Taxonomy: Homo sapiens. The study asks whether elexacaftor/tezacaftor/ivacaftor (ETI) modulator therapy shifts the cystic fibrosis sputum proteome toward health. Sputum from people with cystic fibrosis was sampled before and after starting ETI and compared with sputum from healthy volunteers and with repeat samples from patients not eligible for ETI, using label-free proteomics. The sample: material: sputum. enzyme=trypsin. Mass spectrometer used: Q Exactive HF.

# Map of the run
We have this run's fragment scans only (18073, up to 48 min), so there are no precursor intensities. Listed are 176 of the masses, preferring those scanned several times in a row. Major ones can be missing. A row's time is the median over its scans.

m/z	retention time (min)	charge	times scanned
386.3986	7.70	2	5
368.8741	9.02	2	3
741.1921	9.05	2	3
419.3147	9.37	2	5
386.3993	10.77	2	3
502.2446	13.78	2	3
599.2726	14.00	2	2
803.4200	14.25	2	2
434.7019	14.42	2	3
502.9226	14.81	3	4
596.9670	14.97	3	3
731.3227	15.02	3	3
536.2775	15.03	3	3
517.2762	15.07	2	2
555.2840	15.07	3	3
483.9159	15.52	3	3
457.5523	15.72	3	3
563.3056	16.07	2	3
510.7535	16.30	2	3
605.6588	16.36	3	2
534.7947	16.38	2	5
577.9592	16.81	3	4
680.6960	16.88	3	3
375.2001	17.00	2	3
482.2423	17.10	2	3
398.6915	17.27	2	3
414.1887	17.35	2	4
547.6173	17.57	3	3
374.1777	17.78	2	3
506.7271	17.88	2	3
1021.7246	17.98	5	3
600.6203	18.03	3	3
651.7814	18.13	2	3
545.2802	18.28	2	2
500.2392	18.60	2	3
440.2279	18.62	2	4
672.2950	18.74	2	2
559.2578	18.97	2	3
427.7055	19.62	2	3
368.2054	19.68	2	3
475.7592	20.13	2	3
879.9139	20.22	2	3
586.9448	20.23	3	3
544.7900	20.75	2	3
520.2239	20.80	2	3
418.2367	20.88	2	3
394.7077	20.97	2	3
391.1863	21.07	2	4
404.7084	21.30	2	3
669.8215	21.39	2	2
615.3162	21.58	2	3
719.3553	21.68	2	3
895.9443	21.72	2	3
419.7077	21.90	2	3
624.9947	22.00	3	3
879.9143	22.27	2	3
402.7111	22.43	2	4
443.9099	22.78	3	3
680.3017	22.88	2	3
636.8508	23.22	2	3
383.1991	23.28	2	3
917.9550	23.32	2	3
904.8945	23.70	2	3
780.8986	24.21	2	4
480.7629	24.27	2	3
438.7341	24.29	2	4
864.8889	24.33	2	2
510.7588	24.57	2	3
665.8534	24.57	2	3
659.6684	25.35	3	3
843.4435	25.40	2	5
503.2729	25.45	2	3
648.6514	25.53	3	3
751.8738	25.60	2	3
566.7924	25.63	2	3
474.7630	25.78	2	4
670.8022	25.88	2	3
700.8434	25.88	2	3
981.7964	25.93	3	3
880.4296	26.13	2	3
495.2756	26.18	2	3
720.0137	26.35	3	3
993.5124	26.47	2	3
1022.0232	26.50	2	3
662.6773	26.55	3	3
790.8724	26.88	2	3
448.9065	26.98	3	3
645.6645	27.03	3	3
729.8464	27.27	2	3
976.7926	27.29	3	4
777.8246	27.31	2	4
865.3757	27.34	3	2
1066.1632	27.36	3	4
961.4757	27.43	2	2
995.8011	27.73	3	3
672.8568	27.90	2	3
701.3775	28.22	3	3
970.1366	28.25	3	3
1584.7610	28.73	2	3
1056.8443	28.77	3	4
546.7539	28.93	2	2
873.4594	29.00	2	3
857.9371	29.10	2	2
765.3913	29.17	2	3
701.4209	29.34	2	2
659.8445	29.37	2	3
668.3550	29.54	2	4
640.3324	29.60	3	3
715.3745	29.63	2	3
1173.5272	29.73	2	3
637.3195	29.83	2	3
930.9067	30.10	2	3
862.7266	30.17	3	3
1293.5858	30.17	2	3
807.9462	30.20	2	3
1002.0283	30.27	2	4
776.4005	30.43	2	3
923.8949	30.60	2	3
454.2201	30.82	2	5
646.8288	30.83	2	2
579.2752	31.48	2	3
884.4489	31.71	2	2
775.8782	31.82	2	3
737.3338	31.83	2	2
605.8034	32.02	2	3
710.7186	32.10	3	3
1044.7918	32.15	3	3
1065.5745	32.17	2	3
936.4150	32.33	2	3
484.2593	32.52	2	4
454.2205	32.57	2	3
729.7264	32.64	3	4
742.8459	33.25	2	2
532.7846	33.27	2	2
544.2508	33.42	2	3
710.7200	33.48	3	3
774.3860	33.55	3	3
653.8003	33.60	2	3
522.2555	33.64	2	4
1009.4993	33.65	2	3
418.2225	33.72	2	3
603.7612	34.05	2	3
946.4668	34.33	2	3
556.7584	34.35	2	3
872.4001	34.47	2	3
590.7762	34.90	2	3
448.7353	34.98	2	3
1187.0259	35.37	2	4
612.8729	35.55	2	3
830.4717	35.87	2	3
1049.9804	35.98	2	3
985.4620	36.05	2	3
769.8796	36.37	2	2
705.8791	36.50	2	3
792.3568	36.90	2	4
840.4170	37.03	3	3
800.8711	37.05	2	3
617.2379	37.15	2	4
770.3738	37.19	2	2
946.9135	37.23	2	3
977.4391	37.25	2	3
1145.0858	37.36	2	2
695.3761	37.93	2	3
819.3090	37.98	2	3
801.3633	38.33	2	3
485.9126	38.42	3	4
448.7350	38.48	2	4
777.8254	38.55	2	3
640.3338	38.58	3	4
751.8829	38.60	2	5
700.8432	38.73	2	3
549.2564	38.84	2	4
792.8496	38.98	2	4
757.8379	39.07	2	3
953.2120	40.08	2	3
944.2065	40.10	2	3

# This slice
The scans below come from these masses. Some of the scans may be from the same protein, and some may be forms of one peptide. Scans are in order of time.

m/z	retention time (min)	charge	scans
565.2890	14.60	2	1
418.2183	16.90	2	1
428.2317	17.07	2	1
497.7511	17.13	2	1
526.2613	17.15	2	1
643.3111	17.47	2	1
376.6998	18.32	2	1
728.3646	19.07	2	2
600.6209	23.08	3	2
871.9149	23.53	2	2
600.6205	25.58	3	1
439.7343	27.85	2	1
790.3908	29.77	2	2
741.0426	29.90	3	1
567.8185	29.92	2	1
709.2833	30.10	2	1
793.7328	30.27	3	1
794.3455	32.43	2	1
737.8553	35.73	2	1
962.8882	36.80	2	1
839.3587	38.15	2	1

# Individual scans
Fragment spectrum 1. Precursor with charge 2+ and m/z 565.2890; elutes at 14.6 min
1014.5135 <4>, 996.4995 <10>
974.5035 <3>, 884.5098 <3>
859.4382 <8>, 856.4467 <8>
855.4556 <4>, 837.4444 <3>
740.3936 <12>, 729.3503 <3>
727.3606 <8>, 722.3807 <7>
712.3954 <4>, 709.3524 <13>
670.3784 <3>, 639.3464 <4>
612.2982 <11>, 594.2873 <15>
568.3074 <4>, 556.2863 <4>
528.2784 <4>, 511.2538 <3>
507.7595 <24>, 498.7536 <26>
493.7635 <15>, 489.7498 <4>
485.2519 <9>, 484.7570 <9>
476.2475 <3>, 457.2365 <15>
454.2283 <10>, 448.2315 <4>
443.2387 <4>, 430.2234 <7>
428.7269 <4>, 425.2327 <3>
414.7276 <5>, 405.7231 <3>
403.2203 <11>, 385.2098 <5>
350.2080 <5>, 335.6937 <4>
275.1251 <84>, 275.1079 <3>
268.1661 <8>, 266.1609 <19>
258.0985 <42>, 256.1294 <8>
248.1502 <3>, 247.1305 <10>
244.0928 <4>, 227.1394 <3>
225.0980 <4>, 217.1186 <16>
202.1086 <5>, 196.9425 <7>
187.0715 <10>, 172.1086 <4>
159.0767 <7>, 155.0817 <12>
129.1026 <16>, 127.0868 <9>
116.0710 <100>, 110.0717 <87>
Peptide call: HHKPGLGEGTP - high
Source protein: Protein S100-A9 (S100A9, P06702)
Labelled peaks: 110.0717 imm(H), 116.0710 y1, 127.0868 PG-CO internal, 155.0817 PG internal, 159.0767 GT internal, 187.0715 GE internal, 217.1186 y2, 244.0928 GEG internal, 247.1305 a2, 256.1294 y3-H2O, 266.1609 HK internal, 268.1661 PGL internal, 275.1251 b2, 335.6937 b6^2+, 385.2098 b3-H2O, 403.2203 b3, 428.7269 b8^2+, 448.2315 b9-H2O^2+, 454.2283 PGLGE internal, 457.2365 b9^2+, 498.7536 b10-H2O^2+, 507.7595 b10^2+, 511.2538 PGLGEG internal, 556.2863 precursor-H2O^2+, 612.2982 y7-H2O, 670.3784 b6, 709.3524 y8-H2O, 727.3606 y8, 837.4444 y9-H2O, 855.4556 y9, 856.4467 b8, 974.5035 y10-H2O, 996.4995 b10-H2O, 1014.5135 b10

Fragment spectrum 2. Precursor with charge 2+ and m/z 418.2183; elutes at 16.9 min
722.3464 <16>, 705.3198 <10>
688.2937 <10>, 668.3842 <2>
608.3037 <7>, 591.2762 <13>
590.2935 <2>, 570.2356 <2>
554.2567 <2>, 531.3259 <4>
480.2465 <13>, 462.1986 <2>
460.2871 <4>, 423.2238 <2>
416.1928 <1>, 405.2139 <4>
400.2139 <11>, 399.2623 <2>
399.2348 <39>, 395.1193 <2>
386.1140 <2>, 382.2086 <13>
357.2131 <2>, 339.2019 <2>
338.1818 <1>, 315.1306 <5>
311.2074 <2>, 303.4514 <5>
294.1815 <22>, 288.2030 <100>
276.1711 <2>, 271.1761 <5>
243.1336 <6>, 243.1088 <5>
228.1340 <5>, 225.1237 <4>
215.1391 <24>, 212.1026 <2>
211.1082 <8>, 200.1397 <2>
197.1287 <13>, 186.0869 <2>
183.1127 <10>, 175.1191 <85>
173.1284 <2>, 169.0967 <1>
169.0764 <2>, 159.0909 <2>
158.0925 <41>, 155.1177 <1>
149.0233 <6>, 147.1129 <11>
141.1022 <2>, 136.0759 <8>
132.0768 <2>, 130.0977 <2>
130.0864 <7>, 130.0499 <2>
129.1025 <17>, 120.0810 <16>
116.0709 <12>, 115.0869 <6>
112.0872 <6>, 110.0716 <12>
Peptide call: LNQGEFK - high
Source protein: Protein S100-A9 (S100A9, P06702)
Labelled peaks: 120.0810 imm(F), 129.1025 y1-H2O, 130.0864 y1-NH3, 147.1129 y1, 200.1397 a2, 211.1082 b2-NH3, 228.1340 b2, 276.1711 y2-H2O, 294.1815 y2, 315.1306 QGE internal, 338.1818 b3-H2O, 405.2139 y3-H2O, 423.2238 y3, 462.1986 QGEF internal, 480.2465 y4, 590.2935 y5-H2O, 591.2762 y5-NH3, 608.3037 y5, 705.3198 y6-NH3, 722.3464 y6

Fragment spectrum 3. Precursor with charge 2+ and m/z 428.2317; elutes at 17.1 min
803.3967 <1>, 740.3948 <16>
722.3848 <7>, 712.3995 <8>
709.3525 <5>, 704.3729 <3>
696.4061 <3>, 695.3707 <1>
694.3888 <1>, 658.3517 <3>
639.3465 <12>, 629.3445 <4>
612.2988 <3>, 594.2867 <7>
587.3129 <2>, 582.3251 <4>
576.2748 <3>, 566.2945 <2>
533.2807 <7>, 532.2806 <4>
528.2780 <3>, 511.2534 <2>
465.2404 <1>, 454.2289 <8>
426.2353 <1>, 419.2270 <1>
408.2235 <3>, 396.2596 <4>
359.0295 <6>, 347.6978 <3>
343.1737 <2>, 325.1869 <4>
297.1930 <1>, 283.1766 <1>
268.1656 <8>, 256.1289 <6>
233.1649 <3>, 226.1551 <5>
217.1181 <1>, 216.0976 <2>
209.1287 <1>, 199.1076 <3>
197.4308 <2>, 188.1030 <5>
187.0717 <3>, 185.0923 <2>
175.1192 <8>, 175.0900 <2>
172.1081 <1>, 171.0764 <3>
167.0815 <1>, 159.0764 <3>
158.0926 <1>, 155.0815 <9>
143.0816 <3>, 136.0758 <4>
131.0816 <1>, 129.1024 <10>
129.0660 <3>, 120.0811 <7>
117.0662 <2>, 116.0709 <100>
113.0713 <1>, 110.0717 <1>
Compared with scan 1, the neutral mass is about 274.11 Da lighter. Recurring here: that scan's y1 and y2. Shifted by that mass: scan 1's b6 to 396.2596 (b4 here), b8 to 582.3251 (b6 here), b10 to 740.3948 (b8 here).
Peptide call: KPGLGEGTP - high
Source protein: Protein S100-A9 (S100A9, P06702)
Labelled peaks: 116.0709 y1, 131.0816 GT-CO internal, 155.0815 PG internal, 159.0764 GT internal, 187.0717 GE internal, 199.1076 y2-H2O, 209.1287 b2-NH3, 217.1181 y2, 226.1551 b2, 256.1289 y3-H2O, 268.1656 PGL internal, 283.1766 b3, 325.1869 PGLG internal, 396.2596 b4, 419.2270 precursor-H2O^2+, 454.2289 PGLGE internal, 511.2534 PGLGEG internal, 582.3251 b6, 612.2988 y7-H2O, 639.3465 b7, 709.3525 y8-H2O, 712.3995 a8, 722.3848 b8-H2O, 740.3948 b8

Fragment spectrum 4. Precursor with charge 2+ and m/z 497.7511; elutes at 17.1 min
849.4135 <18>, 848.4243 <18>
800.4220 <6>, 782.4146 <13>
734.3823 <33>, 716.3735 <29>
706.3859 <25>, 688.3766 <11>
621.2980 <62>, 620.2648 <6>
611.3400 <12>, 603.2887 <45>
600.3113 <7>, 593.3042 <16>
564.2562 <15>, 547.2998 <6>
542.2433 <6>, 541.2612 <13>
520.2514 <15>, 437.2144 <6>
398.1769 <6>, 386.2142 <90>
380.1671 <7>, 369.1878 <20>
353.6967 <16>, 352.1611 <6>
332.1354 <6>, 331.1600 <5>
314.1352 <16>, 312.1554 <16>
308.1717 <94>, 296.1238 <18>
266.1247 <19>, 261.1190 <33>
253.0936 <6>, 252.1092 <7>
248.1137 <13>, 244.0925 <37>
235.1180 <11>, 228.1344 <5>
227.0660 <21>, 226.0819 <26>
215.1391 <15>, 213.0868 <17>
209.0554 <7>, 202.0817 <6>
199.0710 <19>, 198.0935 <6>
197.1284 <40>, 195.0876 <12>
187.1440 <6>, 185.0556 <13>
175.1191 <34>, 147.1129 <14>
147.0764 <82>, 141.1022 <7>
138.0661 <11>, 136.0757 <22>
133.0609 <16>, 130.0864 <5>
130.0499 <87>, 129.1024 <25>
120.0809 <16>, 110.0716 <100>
Peptide call: LGHPDTLNQ - high
Source protein: Protein S100-A9 (S100A9, P06702)
Labelled peaks: 110.0716 imm(H), 130.0499 y1-NH3, 147.0764 y1, 187.1440 TL-CO internal, 195.0876 GH internal, 197.1284 TL-H2O internal, 213.0868 PD internal, 215.1391 TL internal, 228.1344 LN internal, 235.1180 HP internal, 244.0925 y2-NH3, 261.1190 y2, 296.1238 PDT-H2O internal, 308.1717 b3, 314.1352 PDT internal, 520.2514 b5, 541.2612 PDTLN internal, 593.3042 a6, 603.2887 b6-H2O, 621.2980 b6, 706.3859 a7, 716.3735 b7-H2O, 734.3823 b7, 848.4243 b8

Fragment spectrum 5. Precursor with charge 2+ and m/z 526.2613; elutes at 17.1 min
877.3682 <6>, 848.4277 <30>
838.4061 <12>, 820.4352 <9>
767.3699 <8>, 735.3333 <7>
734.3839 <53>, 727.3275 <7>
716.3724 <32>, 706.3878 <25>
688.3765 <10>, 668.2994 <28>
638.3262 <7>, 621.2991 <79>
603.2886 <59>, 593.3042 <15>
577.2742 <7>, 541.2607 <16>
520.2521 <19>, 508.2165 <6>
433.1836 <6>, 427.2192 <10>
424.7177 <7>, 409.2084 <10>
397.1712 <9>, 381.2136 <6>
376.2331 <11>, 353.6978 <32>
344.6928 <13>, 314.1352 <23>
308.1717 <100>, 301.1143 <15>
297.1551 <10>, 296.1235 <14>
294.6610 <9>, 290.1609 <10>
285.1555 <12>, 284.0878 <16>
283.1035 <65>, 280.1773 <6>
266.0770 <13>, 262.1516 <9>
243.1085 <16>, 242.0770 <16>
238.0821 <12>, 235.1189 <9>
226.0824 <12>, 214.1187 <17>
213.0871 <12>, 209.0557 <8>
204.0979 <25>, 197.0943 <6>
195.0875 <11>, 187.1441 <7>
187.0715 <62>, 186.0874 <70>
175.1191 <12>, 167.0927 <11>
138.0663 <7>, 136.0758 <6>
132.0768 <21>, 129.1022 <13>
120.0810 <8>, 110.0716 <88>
Relative to scan 4, the neutral mass is about 57.02 Da heavier. Shared peaks include that scan's b3, b5, b6, b7 and b8. Moved by the same mass: that scan's y1 to 204.0979 (y2 here).
Peptide call: LGHPDTLNQG - high
Source protein: Protein S100-A9 (S100A9, P06702)
Labelled peaks: 110.0716 imm(H), 167.0927 GH-CO internal, 186.0874 y2-H2O, 187.0715 y2-NH3, 195.0875 GH internal, 204.0979 y2, 213.0871 PD internal, 235.1189 HP internal, 243.1085 NQ internal, 280.1773 a3, 290.1609 b3-H2O, 296.1235 PDT-H2O internal, 301.1143 y3-NH3, 308.1717 b3, 314.1352 PDT internal, 424.7177 b8^2+, 427.2192 PDTL internal, 520.2521 b5, 541.2607 PDTLN internal, 593.3042 a6, 603.2886 b6-H2O, 621.2991 b6, 706.3878 a7, 716.3724 b7-H2O, 727.3275 y7-NH3, 734.3839 b7, 820.4352 a8, 848.4277 b8

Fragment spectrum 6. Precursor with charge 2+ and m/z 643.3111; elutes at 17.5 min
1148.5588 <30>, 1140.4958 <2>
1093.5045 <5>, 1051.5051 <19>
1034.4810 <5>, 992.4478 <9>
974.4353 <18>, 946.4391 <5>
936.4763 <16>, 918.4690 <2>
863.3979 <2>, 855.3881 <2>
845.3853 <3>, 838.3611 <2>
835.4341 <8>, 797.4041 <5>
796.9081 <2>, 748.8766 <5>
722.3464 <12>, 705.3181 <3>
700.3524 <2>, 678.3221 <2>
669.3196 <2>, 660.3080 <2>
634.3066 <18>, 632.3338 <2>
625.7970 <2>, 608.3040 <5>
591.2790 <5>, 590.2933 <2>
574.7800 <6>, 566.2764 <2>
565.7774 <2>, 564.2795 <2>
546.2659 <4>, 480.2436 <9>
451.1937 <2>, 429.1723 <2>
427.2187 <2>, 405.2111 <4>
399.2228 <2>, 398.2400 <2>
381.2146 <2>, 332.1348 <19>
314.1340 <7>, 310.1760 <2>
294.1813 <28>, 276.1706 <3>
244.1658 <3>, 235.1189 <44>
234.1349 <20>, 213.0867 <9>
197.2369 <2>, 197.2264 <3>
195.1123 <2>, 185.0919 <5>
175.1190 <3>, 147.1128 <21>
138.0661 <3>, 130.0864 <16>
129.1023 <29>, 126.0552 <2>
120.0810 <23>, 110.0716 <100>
Compared with scan 2, the neutral mass is about 450.19 Da heavier. Shared peaks include that scan's y1, y2, y4, y5 and y6. Moved by the same mass: scan 2's b2 to 678.3221 (b6 here).
Peptide call: HPDTLNQGEFK - high
Source protein: Protein S100-A9 (S100A9, P06702)
Labelled peaks: 110.0716 imm(H), 120.0810 imm(F), 129.1023 y1-H2O, 130.0864 y1-NH3, 147.1128 y1, 185.0919 PD-CO internal, 213.0867 PD internal, 235.1189 b2, 276.1706 y2-H2O, 294.1813 y2, 314.1340 PDT internal, 332.1348 b3-H2O, 405.2111 y3-H2O, 427.2187 PDTL internal, 429.1723 NQGE internal, 451.1937 b4, 480.2436 y4, 546.2659 b5-H2O, 564.2795 b5, 565.7774 y10-H2O^2+, 566.2764 y10-H2O^2+ isotope, 574.7800 y10^2+, 590.2933 y5-H2O, 591.2790 y5-NH3, 608.3040 y5, 634.3066 precursor-H2O^2+, 660.3080 b6-H2O, 669.3196 PDTLNQ internal, 678.3221 b6, 705.3181 y6-NH3, 722.3464 y6, 835.4341 y7, 845.3853 b8-H2O, 863.3979 b8, 918.4690 y8-H2O, 936.4763 y8, 974.4353 b9-H2O, 992.4478 b9, 1034.4810 y9-NH3, 1051.5051 y9, 1148.5588 y10

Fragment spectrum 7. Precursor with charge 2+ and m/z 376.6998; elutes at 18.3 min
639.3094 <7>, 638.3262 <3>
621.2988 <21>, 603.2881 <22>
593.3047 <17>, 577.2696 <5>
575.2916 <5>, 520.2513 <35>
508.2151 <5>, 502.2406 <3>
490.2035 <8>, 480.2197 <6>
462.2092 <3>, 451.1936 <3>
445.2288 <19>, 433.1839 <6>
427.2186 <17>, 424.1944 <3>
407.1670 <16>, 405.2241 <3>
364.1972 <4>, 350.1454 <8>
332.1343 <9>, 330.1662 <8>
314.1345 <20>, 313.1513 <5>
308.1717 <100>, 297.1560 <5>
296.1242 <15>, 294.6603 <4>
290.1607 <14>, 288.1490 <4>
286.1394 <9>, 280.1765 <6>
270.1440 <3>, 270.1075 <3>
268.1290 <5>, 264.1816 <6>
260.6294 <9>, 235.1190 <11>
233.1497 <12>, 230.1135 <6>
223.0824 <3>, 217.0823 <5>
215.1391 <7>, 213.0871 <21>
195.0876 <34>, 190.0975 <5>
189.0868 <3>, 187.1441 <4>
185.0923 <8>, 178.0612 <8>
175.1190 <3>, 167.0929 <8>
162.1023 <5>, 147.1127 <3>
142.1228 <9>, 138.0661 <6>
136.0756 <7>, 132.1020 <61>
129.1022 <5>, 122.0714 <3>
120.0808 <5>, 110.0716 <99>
Compared with scan 4, the neutral mass is about 242.10 Da lighter. The peaks in common include that scan's b3, b5 and b6.
Peptide call: LGHPDTL - fairly high
Source protein: Protein S100-A9 (S100A9, P06702)
Labelled peaks: 110.0716 imm(H), 132.1020 y1, 167.0929 GH-CO internal, 185.0923 PD-CO internal, 189.0868 DT-CO internal, 195.0876 GH internal, 213.0871 PD internal, 215.1391 y2-H2O, 217.0823 DT internal, 233.1497 y2, 235.1190 HP internal, 260.6294 b5^2+, 280.1765 a3, 290.1607 b3-H2O, 296.1242 PDT-H2O internal, 308.1717 b3, 314.1345 PDT internal, 330.1662 y3-H2O, 350.1454 HPD internal, 405.2241 b4, 407.1670 GHPD internal, 427.2186 y4-H2O, 445.2288 y4, 451.1936 HPDT internal, 502.2406 b5-H2O, 520.2513 b5, 593.3047 a6, 603.2881 b6-H2O, 621.2988 b6, 639.3094 y6

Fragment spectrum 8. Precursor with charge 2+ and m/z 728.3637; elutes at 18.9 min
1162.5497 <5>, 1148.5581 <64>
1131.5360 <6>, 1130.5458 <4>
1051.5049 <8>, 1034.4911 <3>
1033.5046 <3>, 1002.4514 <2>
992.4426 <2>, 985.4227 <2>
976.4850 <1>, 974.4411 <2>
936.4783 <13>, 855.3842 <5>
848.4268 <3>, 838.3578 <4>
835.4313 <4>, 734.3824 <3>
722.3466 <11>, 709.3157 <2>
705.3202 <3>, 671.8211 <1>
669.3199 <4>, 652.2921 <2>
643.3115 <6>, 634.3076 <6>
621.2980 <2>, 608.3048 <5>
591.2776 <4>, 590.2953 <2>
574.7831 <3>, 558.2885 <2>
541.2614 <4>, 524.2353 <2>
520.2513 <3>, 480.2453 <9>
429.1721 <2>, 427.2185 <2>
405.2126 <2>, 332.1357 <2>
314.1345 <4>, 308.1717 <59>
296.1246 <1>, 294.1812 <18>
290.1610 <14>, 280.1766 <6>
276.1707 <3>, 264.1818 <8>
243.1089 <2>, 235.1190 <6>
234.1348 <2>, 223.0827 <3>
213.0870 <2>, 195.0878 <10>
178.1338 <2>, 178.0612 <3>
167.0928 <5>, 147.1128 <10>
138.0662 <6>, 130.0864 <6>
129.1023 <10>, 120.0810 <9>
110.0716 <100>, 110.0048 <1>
Against scan 6, the neutral mass is about 170.11 Da heavier. The peaks in common include that scan's y4, y5, y6, y7, y8, y9, y10 and y10^2+. Shifted by that mass: scan 6's b4 to 621.2980 (b6 here), b5 to 734.3824 (b7 here), b6 to 848.4268 (b8 here), b8 to 1033.5046 (b10 here), b9 to 1162.5497 (b11 here).
Peptide call: LGHPDTLNQGEFK - high
Source protein: Protein S100-A9 (S100A9, P06702)
Labelled peaks: 110.0716 imm(H), 120.0810 imm(F), 129.1023 y1-H2O, 130.0864 y1-NH3, 147.1128 y1, 167.0928 GH-CO internal, 195.0878 GH internal, 213.0870 PD internal, 235.1190 HP internal, 243.1089 NQ internal, 276.1707 y2-H2O, 280.1766 a3, 290.1610 b3-H2O, 294.1812 y2, 296.1246 PDT-H2O internal, 308.1717 b3, 314.1345 PDT internal, 405.2126 y3-H2O, 427.2185 PDTL internal, 429.1721 NQGE internal, 480.2453 y4, 520.2513 b5, 541.2614 PDTLN internal, 574.7831 y10^2+, 590.2953 y5-H2O, 591.2776 y5-NH3, 608.3048 y5, 621.2980 b6, 634.3076 y11-H2O^2+, 643.3115 y11^2+, 669.3199 PDTLNQ internal, 671.8211 y12^2+, 705.3202 y6-NH3, 722.3466 y6, 734.3824 b7, 835.4313 y7, 848.4268 b8, 936.4783 y8, 976.4850 b9, 1033.5046 b10, 1051.5049 y9, 1130.5458 y10-H2O, 1131.5360 y10-NH3, 1148.5581 y10, 1162.5497 b11

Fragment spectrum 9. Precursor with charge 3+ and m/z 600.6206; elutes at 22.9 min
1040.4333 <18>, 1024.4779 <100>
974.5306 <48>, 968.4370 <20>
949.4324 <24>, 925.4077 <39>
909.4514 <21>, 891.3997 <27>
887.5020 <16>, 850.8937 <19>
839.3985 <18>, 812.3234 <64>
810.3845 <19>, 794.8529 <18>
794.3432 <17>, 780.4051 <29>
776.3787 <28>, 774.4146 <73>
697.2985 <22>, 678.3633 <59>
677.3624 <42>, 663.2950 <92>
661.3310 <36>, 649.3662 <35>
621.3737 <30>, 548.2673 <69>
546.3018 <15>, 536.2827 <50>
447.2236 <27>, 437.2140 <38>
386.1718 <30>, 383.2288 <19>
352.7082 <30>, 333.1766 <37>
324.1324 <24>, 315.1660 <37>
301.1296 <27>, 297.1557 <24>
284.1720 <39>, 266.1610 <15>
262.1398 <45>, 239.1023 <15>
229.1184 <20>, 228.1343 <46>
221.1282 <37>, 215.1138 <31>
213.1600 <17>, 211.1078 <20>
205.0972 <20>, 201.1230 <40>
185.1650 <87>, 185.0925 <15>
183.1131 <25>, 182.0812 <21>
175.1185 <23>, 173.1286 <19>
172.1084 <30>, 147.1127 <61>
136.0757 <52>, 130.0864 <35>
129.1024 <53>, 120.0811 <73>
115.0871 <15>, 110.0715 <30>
Peptide call: VIEH[Carbamidomethyl]IMEDLDTNADK - low; else VIE[Carbamidomethyl]HIMEDLDTNADK - very low
Positional isomers that this scan does not fully resolve.
Source protein: Protein S100-A9 (S100A9, P06702), if the peptide is right
Labelled peaks for the leading candidate: 110.0715 imm(H), 129.1024 y1-H2O, 130.0864 y1-NH3, 147.1127 y1, 185.1650 a2, 213.1600 b2, 262.1398 y2, 315.1660 y3-H2O, 333.1766 y3, 437.2140 IEH[Carbamidomethyl] internal, 447.2236 y4, 536.2827 b4, 548.2673 y5, 621.3737 a5, 649.3662 b5, 663.2950 y6, 776.3787 y7, 780.4051 b6, 850.8937 y14^2+, 891.3997 y8, 909.4514 b7, 1024.4779 b8

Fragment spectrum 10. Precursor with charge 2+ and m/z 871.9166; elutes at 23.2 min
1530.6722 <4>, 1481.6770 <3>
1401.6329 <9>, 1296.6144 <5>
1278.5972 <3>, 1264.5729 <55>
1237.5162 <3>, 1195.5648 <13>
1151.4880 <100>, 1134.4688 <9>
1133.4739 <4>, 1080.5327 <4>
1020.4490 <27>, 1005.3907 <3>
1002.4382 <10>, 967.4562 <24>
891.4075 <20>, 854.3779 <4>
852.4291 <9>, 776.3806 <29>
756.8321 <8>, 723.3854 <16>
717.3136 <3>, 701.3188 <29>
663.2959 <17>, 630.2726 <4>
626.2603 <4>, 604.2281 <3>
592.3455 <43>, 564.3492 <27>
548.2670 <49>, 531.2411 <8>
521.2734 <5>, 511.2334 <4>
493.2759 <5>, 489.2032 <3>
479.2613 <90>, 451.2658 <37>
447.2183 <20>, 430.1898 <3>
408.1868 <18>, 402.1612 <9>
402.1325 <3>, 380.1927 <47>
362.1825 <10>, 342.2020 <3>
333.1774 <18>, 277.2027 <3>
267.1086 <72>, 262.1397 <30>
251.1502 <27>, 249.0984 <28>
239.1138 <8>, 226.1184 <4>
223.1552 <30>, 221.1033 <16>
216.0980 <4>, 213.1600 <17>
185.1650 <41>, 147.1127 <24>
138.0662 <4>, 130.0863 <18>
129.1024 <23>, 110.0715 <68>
Peptide call: VIEHIMEDLDTNADK - high
Source protein: Protein S100-A9 (S100A9, P06702)
Labelled peaks: 110.0715 imm(H), 129.1024 y1-H2O, 130.0863 y1-NH3, 147.1127 y1, 185.1650 a2, 213.1600 b2, 216.0980 TN internal, 223.1552 HI-CO internal, 239.1138 EH-CO internal, 249.0984 EH-H2O internal, 251.1502 HI internal, 262.1397 y2, 267.1086 EH internal, 333.1774 y3, 342.2020 b3, 362.1825 IEH-H2O internal, 380.1927 IEH internal, 402.1612 DTNA internal, 430.1898 y4-NH3, 447.2183 y4, 451.2658 a4, 479.2613 b4, 489.2032 IMED internal, 493.2759 IEHI internal, 511.2334 EHIM internal, 531.2411 y5-NH3, 548.2670 y5, 564.3492 a5, 592.3455 b5, 663.2959 y6, 701.3188 y12^2+, 723.3854 b6, 756.8321 y13-H2O^2+, 776.3806 y7, 852.4291 b7, 891.4075 y8, 967.4562 b8, 1002.4382 y9-H2O, 1020.4490 y9, 1080.5327 b9, 1133.4739 y10-H2O, 1134.4688 y10-NH3, 1151.4880 y10, 1195.5648 b10, 1264.5729 y11, 1278.5972 b11-H2O, 1296.6144 b11, 1401.6329 y12, 1530.6722 y13

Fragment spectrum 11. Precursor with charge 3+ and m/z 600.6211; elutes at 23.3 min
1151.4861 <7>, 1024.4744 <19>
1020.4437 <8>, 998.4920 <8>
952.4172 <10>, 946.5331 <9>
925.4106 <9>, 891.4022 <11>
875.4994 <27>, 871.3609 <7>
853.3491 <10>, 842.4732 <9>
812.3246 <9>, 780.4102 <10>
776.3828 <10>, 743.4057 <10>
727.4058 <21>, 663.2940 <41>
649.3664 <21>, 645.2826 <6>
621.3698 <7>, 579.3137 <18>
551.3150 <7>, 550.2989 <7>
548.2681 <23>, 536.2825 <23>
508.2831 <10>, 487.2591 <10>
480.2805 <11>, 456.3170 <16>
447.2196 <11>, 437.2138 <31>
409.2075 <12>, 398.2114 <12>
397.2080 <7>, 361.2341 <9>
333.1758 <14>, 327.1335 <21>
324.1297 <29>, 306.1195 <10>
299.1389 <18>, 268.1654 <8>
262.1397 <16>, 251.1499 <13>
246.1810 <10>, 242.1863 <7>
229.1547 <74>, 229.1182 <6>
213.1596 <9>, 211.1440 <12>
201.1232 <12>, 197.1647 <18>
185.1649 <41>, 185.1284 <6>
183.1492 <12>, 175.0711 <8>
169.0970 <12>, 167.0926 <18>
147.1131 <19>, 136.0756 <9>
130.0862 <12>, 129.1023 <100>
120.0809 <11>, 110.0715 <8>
Peptide call: VIEH[Carbamidomethyl]IMEDLDTNADK - low; else [Carbamidomethyl]-VIEHIMEDLDTNADK - very low; else VIE[Carbamidomethyl]HIMEDLDTNADK - very low
Positional isomers that this scan does not fully resolve.
Source protein: Protein S100-A9 (S100A9, P06702), if the peptide is right
Labelled peaks for the leading candidate: 110.0715 imm(H), 129.1023 y1-H2O, 130.0862 y1-NH3, 147.1131 y1, 167.0926 y3^2+, 185.1649 a2, 213.1596 b2, 262.1397 y2, 333.1758 y3, 437.2138 IEH[Carbamidomethyl] internal, 447.2196 y4, 536.2825 b4, 548.2681 y5, 550.2989 IEH[Carbamidomethyl]I internal, 621.3698 a5, 645.2826 y6-H2O, 649.3664 b5, 663.2940 y6, 776.3828 y7, 780.4102 b6, 891.4022 y8, 1020.4437 y9, 1024.4744 b8, 1151.4861 y10

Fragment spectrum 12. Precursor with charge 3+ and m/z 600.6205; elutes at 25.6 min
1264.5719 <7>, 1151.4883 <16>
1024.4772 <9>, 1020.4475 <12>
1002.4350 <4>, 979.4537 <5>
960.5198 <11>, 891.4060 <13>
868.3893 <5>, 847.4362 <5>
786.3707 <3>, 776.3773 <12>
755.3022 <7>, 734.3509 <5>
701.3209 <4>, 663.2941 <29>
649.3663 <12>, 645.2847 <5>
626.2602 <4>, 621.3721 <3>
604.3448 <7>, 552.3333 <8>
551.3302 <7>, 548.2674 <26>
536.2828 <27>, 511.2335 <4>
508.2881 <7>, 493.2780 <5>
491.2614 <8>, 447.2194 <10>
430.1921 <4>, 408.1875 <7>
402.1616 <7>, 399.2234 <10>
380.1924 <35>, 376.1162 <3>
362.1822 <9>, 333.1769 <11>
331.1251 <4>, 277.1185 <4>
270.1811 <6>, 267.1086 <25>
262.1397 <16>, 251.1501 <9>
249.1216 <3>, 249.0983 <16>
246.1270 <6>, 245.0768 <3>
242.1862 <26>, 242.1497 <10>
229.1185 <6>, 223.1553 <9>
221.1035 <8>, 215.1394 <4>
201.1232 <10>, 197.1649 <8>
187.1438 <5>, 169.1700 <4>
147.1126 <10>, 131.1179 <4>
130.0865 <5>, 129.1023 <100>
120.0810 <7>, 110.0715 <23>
Against scan 10, this peptide measures about 57.02 Da heavier. Shared peaks include that scan's y5, y6, y7, y8, y9, y10, y11 and y12^2+. Shifted by that mass: scan 10's b2 to 270.1811, b3 to 399.2234, b4 to 536.2828, b5 to 649.3663, b8 to 1024.4772.
Peptide call: [Carbamidomethyl]-VIEHIMEDLDTNADK - medium
Source protein: Protein S100-A9 (S100A9, P06702), if the peptide is right
Labelled peaks: 110.0715 imm(H), 129.1023 a1, 130.0865 y1-NH3, 147.1126 y1, 201.1232 DL-CO internal, 223.1553 HI-CO internal, 229.1185 DL internal, 242.1862 a2, 245.0768 ED internal, 249.0983 EH-H2O internal, 251.1501 HI internal, 262.1397 y2, 267.1086 EH internal, 270.1811 b2, 331.1251 DTN internal, 333.1769 y3, 362.1822 IEH-H2O internal, 376.1162 MED internal, 380.1924 IEH internal, 399.2234 b3, 402.1616 DTNA internal, 430.1921 y4-NH3, 447.2194 y4, 493.2780 IEHI internal, 508.2881 a4, 511.2335 EHIM internal, 536.2828 b4, 548.2674 y5, 621.3721 a5, 645.2847 y6-H2O, 649.3663 b5, 663.2941 y6, 701.3209 y12^2+, 776.3773 y7, 891.4060 y8, 1002.4350 y9-H2O, 1020.4475 y9, 1024.4772 b8, 1151.4883 y10, 1264.5719 y11

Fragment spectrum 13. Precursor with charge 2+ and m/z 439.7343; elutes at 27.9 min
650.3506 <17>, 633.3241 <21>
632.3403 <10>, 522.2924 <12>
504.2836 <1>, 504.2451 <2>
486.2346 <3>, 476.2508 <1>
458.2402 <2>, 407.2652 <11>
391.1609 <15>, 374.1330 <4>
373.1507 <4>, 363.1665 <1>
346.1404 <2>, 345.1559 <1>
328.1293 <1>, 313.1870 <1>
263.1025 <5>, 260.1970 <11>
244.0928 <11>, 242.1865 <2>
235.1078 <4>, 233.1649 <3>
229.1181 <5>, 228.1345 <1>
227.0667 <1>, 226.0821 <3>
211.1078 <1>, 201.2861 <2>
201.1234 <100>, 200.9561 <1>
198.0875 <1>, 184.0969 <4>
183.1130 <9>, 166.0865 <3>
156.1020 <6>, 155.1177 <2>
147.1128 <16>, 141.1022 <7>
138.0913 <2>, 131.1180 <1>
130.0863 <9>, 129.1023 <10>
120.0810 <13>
Peptide call: DLQN[Deamidated]FLK - high
Source protein: Protein S100-A9 (S100A9, P06702)
Labelled peaks: 120.0810 imm(F), 129.1023 y1-H2O, 130.0863 y1-NH3, 147.1128 y1, 201.1234 a2, 211.1078 b2-H2O, 229.1181 b2, 235.1078 N[Deamidated]F-CO internal, 242.1865 y2-H2O, 244.0928 QN[Deamidated] internal, 260.1970 y2, 263.1025 N[Deamidated]F internal, 391.1609 QN[Deamidated]F internal, 407.2652 y3, 504.2451 LQN[Deamidated]F internal, 504.2836 y4-H2O, 522.2924 y4, 633.3241 y5-NH3, 650.3506 y5

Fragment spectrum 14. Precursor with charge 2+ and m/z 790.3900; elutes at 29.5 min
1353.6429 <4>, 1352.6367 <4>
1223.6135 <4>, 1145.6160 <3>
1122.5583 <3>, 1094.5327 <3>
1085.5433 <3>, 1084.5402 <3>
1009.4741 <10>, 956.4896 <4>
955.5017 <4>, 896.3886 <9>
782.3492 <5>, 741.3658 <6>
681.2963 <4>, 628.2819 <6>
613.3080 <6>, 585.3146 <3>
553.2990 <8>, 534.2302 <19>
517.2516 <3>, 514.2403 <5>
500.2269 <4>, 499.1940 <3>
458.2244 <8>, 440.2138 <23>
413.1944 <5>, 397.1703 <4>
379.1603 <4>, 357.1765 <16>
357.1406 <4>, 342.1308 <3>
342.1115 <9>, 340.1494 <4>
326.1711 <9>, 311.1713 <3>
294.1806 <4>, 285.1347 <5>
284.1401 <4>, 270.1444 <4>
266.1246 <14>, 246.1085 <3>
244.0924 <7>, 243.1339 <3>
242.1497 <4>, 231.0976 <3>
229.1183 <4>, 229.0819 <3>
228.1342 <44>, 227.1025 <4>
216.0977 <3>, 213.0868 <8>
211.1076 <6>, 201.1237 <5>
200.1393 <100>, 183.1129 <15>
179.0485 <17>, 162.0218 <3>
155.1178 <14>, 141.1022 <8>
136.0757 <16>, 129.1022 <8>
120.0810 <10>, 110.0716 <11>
Peptide call: NIETIINTFHQYS - high
Source protein: Protein S100-A9 (S100A9, P06702)
Labelled peaks: 110.0716 imm(H), 120.0810 imm(F), 136.0757 imm(Y), 200.1393 a2, 211.1076 b2-NH3, 213.0868 ET-H2O internal, 216.0977 NT internal, 228.1342 b2, 231.0976 ET internal, 243.1339 IE internal, 266.1246 HQ internal, 285.1347 FH internal, 340.1494 b3-NH3, 357.1765 b3, 379.1603 y3-H2O, 397.1703 y3, 413.1944 FHQ internal, 440.2138 b4-H2O, 458.2244 b4, 500.2269 NTFH internal, 514.2403 TFHQ internal, 534.2302 y4, 553.2990 b5-H2O, 681.2963 y5, 782.3492 y6, 896.3886 y7, 1009.4741 y8, 1122.5583 y9, 1223.6135 y10, 1352.6367 y11, 1353.6429 y11 isotope

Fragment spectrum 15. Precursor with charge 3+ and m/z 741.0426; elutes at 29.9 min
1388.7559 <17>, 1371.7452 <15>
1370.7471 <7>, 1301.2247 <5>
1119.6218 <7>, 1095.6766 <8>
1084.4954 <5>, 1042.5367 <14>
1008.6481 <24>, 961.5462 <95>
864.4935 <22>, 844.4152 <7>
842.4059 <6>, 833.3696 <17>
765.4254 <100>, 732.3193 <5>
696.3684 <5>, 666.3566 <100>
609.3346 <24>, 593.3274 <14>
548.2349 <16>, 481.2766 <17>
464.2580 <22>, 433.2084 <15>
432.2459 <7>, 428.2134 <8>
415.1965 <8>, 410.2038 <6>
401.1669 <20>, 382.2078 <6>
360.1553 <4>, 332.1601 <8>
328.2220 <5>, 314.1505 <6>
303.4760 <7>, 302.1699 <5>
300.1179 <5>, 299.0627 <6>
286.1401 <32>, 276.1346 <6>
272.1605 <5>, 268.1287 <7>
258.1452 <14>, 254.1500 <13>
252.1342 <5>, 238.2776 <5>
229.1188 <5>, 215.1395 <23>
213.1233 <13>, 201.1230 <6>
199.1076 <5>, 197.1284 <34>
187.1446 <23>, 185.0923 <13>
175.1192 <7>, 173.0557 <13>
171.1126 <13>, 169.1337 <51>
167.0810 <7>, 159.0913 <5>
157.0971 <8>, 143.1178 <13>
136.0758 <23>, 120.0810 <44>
Peptide call: DGLDPSFTPATGTPVVGGLTYR - high
Source protein: Arginase-1 (ARG1, P05089)
Labelled peaks: 120.0810 imm(F), 136.0758 imm(Y), 143.1178 GL-CO internal, 157.0971 VG internal, 167.0810 PS-H2O internal, 169.1337 PV-CO internal, 171.1126 GL internal, 173.0557 b2, 175.1192 y1, 185.0923 PS internal, 187.1446 LT-CO internal, 197.1284 PV internal, 199.1076 TP internal, 201.1230 LD-CO internal, 215.1395 LT internal, 229.1188 LD internal, 254.1500 GLT-H2O internal, 258.1452 a3, 268.1287 b3-H2O, 272.1605 GLT internal, 286.1401 b3, 300.1179 DPS internal, 314.1505 PSF-H2O internal, 332.1601 PSF internal, 401.1669 b4, 428.2134 PATGT internal, 433.2084 PSFT internal, 481.2766 y9^2+, 609.3346 y5, 666.3566 y6, 732.3193 b7, 765.4254 y7, 833.3696 b8, 864.4935 y8, 961.5462 y9, 1084.4954 b11-H2O, 1119.6218 y11, 1370.7471 y14-H2O, 1388.7559 y14

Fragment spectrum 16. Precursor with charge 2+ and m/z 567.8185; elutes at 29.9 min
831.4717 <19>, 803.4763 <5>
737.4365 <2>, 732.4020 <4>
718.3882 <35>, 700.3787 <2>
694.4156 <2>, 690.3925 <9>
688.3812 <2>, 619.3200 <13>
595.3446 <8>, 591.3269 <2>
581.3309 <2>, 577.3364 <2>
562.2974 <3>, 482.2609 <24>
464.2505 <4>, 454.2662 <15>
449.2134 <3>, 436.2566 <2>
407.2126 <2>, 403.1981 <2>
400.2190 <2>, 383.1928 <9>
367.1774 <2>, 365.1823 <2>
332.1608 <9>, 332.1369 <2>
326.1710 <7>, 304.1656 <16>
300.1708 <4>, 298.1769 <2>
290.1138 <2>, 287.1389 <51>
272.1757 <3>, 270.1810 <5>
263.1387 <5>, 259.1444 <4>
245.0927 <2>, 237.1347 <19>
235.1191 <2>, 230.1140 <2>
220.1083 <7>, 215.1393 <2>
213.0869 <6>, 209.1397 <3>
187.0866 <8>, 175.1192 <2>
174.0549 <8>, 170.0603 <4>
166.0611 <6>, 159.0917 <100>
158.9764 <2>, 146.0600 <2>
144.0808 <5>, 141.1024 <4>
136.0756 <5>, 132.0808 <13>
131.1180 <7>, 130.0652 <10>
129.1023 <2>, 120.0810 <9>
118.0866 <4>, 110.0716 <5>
Peptide call: VHPDLGVIWV - high
Source protein: Arginase-1 (ARG1, P05089)
Labelled peaks: 110.0716 imm(H), 118.0866 y1, 159.0917 imm(W), 209.1397 a2, 213.0869 PD internal, 235.1191 HP internal, 237.1347 b2, 270.1810 LGV internal, 272.1757 IW-CO internal, 300.1708 IW internal, 304.1656 y2, 326.1710 PDL internal, 383.1928 PDLG internal, 449.2134 b4, 482.2609 PDLGV internal, 562.2974 b5, 591.3269 a6, 595.3446 PDLGVI internal, 619.3200 b6, 690.3925 a7, 700.3787 b7-H2O, 718.3882 b7, 803.4763 a8, 831.4717 b8

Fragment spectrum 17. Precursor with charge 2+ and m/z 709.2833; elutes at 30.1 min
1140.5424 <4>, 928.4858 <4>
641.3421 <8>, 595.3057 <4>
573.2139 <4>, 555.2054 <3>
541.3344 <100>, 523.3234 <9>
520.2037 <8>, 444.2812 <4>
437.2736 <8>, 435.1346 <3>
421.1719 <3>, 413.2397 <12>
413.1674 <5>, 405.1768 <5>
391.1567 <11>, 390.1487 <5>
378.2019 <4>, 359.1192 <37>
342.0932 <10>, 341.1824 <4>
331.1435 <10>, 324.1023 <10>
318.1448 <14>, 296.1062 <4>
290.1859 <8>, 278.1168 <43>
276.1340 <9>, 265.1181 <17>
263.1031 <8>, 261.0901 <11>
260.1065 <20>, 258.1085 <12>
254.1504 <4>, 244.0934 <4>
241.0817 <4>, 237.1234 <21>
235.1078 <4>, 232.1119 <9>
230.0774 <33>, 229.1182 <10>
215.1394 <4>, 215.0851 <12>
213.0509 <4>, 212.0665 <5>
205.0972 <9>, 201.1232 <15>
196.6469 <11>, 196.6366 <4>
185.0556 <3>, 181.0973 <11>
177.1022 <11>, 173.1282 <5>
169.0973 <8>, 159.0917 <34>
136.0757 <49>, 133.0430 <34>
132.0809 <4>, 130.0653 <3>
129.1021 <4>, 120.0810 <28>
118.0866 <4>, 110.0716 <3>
Peptide call: DNEVDFQEYC[Carbamidomethyl]V - high
Source protein: Protein S100-A4 (S100A4, P26447)
Labelled peaks: 118.0866 y1, 120.0810 imm(F), 133.0430 imm(C(cam)), 136.0757 imm(Y), 212.0665 b2-H2O, 213.0509 b2-NH3, 230.0774 b2, 260.1065 y2-H2O, 278.1168 y2, 342.0932 b3-NH3, 359.1192 b3, 405.1768 FQE internal, 421.1719 QEY internal, 520.2037 DFQE internal, 555.2054 b5-H2O, 573.2139 b5

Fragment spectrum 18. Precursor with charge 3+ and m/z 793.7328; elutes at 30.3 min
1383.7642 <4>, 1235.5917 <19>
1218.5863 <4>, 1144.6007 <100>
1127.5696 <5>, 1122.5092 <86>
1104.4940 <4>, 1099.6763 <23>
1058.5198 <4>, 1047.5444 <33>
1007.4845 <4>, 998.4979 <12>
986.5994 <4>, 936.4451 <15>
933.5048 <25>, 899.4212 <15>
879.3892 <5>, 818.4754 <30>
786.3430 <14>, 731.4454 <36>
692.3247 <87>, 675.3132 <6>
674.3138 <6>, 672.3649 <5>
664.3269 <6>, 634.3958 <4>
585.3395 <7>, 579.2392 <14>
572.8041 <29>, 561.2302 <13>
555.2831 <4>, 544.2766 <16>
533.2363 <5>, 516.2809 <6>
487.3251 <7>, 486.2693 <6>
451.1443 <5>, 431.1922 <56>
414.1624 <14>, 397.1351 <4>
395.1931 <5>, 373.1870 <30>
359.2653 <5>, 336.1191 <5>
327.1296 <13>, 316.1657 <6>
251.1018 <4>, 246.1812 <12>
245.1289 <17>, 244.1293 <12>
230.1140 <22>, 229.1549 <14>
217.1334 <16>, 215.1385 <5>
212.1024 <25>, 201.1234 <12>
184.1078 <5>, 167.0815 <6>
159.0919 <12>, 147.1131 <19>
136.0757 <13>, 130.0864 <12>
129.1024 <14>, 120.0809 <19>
Peptide call: KDYGDLPFADIPNDSPFQIVK - high
Source protein: Arginase-1 (ARG1, P05089)
Labelled peaks: 120.0809 imm(F), 129.1024 y1-H2O, 130.0864 y1-NH3, 136.0757 imm(Y), 147.1131 y1, 184.1078 PN-CO internal, 212.1024 PN internal, 217.1334 PF-CO internal, 229.1549 y2-NH3, 244.1293 b2, 245.1289 PF internal, 246.1812 y2, 316.1657 PFA internal, 327.1296 PND internal, 336.1191 DYG internal, 359.2653 y3, 373.1870 PFQ internal, 395.1931 b7^2+, 414.1624 PNDS internal, 431.1922 PFAD internal, 451.1443 DYGD internal, 486.2693 PFQI internal, 487.3251 y4, 544.2766 PFADI internal, 561.2302 b5-H2O, 572.8041 y10^2+, 579.2392 b5, 585.3395 PFQIV internal, 634.3958 y5, 664.3269 a6, 674.3138 b6-H2O, 692.3247 b6, 731.4454 y6, 818.4754 y7, 933.5048 y8, 936.4451 b8, 1007.4845 b9, 1047.5444 y9, 1104.4940 b10-H2O, 1122.5092 b10, 1127.5696 y10-NH3, 1144.6007 y10, 1235.5917 b11

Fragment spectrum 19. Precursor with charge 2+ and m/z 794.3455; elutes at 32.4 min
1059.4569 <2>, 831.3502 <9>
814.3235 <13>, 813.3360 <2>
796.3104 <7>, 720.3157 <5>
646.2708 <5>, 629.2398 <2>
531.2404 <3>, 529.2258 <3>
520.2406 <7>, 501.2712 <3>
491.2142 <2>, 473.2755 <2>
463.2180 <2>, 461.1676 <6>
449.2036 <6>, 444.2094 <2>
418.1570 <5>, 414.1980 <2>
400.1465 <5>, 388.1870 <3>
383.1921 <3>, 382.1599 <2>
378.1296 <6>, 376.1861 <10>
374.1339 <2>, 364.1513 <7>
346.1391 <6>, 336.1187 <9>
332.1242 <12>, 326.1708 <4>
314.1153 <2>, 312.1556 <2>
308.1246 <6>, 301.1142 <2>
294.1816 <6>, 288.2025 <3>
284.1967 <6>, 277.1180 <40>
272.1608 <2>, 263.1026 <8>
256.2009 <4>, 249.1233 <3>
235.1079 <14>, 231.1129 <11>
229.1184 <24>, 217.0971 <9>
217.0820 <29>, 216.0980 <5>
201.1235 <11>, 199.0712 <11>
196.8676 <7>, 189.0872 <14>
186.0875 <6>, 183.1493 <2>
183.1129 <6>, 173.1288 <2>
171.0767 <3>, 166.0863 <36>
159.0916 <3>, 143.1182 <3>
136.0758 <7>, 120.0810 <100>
Peptide call: LDTNSDGQLDFSEF - high
Source protein: Protein S100-A11 (S100A11, P31949)
Labelled peaks: 120.0810 imm(F), 166.0863 y1, 186.0875 GQ internal, 189.0872 DT-CO internal, 199.0712 DT-H2O internal, 201.1235 a2, 216.0980 TN internal, 217.0820 DT internal, 217.0971 FS-H2O internal, 229.1184 b2, 235.1079 FS internal, 263.1026 DF internal, 277.1180 y2-H2O, 301.1142 DGQ internal, 312.1556 b3-H2O, 364.1513 y3-H2O, 374.1339 NSDG internal, 376.1861 LDF internal, 382.1599 y3, 414.1980 DGQL internal, 418.1570 DTNS internal, 444.2094 b4, 463.2180 LDFS internal, 529.2258 y4, 531.2404 b5, 629.2398 b6-NH3, 646.2708 b6, 813.3360 b8-H2O, 814.3235 b8-NH3, 831.3502 b8, 1059.4569 b10

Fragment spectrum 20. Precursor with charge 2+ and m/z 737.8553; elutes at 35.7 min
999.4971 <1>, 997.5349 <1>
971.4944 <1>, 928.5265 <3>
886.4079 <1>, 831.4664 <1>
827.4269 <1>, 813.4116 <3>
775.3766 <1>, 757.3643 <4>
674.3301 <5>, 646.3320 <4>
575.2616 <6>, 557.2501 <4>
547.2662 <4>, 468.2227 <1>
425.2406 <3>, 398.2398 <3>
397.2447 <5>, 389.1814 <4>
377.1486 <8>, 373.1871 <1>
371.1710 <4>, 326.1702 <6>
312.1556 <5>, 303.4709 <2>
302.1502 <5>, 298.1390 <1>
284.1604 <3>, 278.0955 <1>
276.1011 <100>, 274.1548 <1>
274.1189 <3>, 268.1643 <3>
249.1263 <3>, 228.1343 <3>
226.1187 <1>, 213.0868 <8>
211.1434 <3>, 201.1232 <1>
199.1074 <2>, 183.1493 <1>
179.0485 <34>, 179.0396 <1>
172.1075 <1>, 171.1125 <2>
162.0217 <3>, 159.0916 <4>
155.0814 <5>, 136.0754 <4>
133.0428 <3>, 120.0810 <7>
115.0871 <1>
Peptide call: IPDVPGFSWVTPC[Carbamidomethyl] - high
Source protein: Arginase-1 (ARG1, P05089)
Labelled peaks: 120.0810 imm(F), 133.0428 imm(C(cam)), 155.0814 PG internal, 159.0916 imm(W), 171.1125 TP-CO internal, 179.0485 y1, 183.1493 a2, 199.1074 TP internal, 201.1232 VT internal, 211.1434 b2, 213.0868 PD internal, 274.1189 SW internal, 276.1011 y2, 302.1502 PGF internal, 312.1556 PDV internal, 326.1702 b3, 373.1871 SWV internal, 377.1486 y3, 389.1814 PGFS internal, 397.2447 a4, 425.2406 b4, 575.2616 PGFSW internal, 674.3301 PGFSWV internal, 813.4116 b8, 971.4944 a9, 999.4971 b9

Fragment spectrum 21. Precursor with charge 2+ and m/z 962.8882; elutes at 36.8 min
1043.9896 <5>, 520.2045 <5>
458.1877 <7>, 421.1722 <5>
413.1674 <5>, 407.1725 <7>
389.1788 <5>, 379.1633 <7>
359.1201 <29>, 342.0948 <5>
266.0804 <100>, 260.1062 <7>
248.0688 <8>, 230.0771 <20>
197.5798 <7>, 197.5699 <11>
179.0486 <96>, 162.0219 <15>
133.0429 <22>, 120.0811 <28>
Peptide call: DNEVDFQEYC[Carbamidomethyl]VFLSC[Carbamidomethyl] - fairly high
Source protein: Protein S100-A4 (S100A4, P26447)
Labelled peaks: 120.0811 imm(F), 133.0429 imm(C(cam)), 179.0486 y1, 230.0771 b2, 248.0688 y2-H2O, 260.1062 C[Carbamidomethyl]V internal, 266.0804 y2, 342.0948 b3-NH3, 359.1201 b3, 379.1633 y3, 407.1725 C[Carbamidomethyl]VF internal, 421.1722 QEY internal, 458.1877 b4, 520.2045 DFQE internal

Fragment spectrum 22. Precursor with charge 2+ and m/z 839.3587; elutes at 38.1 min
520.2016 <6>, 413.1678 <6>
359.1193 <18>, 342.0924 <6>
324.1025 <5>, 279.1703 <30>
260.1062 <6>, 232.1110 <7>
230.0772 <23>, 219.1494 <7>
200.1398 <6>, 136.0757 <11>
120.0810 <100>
Peptide call: DNEVDFQEYC[Carbamidomethyl]VFL - medium
Source protein: Protein S100-A4 (S100A4, P26447), if the peptide is right
Labelled peaks: 120.0810 imm(F), 136.0757 imm(Y), 230.0772 b2, 232.1110 C[Carbamidomethyl]V-CO internal, 260.1062 C[Carbamidomethyl]V internal, 279.1703 y2, 324.1025 YC[Carbamidomethyl] internal, 342.0924 b3-NH3, 359.1193 b3, 520.2016 DFQE internal

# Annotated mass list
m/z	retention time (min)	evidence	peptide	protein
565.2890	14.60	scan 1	HHKPGLGEGTP	S100A9
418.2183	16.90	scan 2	LNQGEFK	S100A9
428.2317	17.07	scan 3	KPGLGEGTP	S100A9
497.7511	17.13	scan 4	LGHPDTLNQ	S100A9
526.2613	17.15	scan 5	LGHPDTLNQG	S100A9
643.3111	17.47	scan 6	HPDTLNQGEFK	S100A9
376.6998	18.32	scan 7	LGHPDTL	S100A9
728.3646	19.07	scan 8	LGHPDTLNQGEFK	S100A9
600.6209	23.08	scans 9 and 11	VIEH[Carbamidomethyl]IMEDLDTNADK (uncertain)	S100A9, if the peptide is right
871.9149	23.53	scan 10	VIEHIMEDLDTNADK	S100A9
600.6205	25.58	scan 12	[Carbamidomethyl]-VIEHIMEDLDTNADK (uncertain)	S100A9, if the peptide is right
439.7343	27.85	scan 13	DLQN[Deamidated]FLK	S100A9
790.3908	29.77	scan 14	NIETIINTFHQYS	S100A9
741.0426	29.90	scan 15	DGLDPSFTPATGTPVVGGLTYR	ARG1
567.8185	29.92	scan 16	VHPDLGVIWV	ARG1
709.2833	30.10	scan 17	DNEVDFQEYC[Carbamidomethyl]V	S100A4
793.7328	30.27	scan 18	KDYGDLPFADIPNDSPFQIVK	ARG1
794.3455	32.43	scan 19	LDTNSDGQLDFSEF	S100A11
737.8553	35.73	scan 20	IPDVPGFSWVTPC[Carbamidomethyl]	ARG1
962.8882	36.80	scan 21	DNEVDFQEYC[Carbamidomethyl]VFLSC[Carbamidomethyl]	S100A4
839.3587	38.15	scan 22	DNEVDFQEYC[Carbamidomethyl]VFL (uncertain)	S100A4, if the peptide is right

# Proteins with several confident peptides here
- Scans 1, 2, 3, 4, 5, 6, 7, 8, 10, 13 and 14: 11 peptides of Protein S100-A9 (S100A9, P06702). These scans cover residues 11-23, 26-38, 44-50, 58-72 and 104-114 of its 114 residues. Scans 9, 11 and 12 may belong here too.
- Scans 15, 16, 18 and 20: 4 peptides of Arginase-1 (ARG1, P05089). These scans cover residues 48-68, 114-123, 156-168 and 234-255 of its 322 residues.
- Scans 17 and 21: 2 peptides of Protein S100-A4 (S100A4, P26447). These scans cover residues 67-81 of its 101 residues. Scan 22 may belong here too.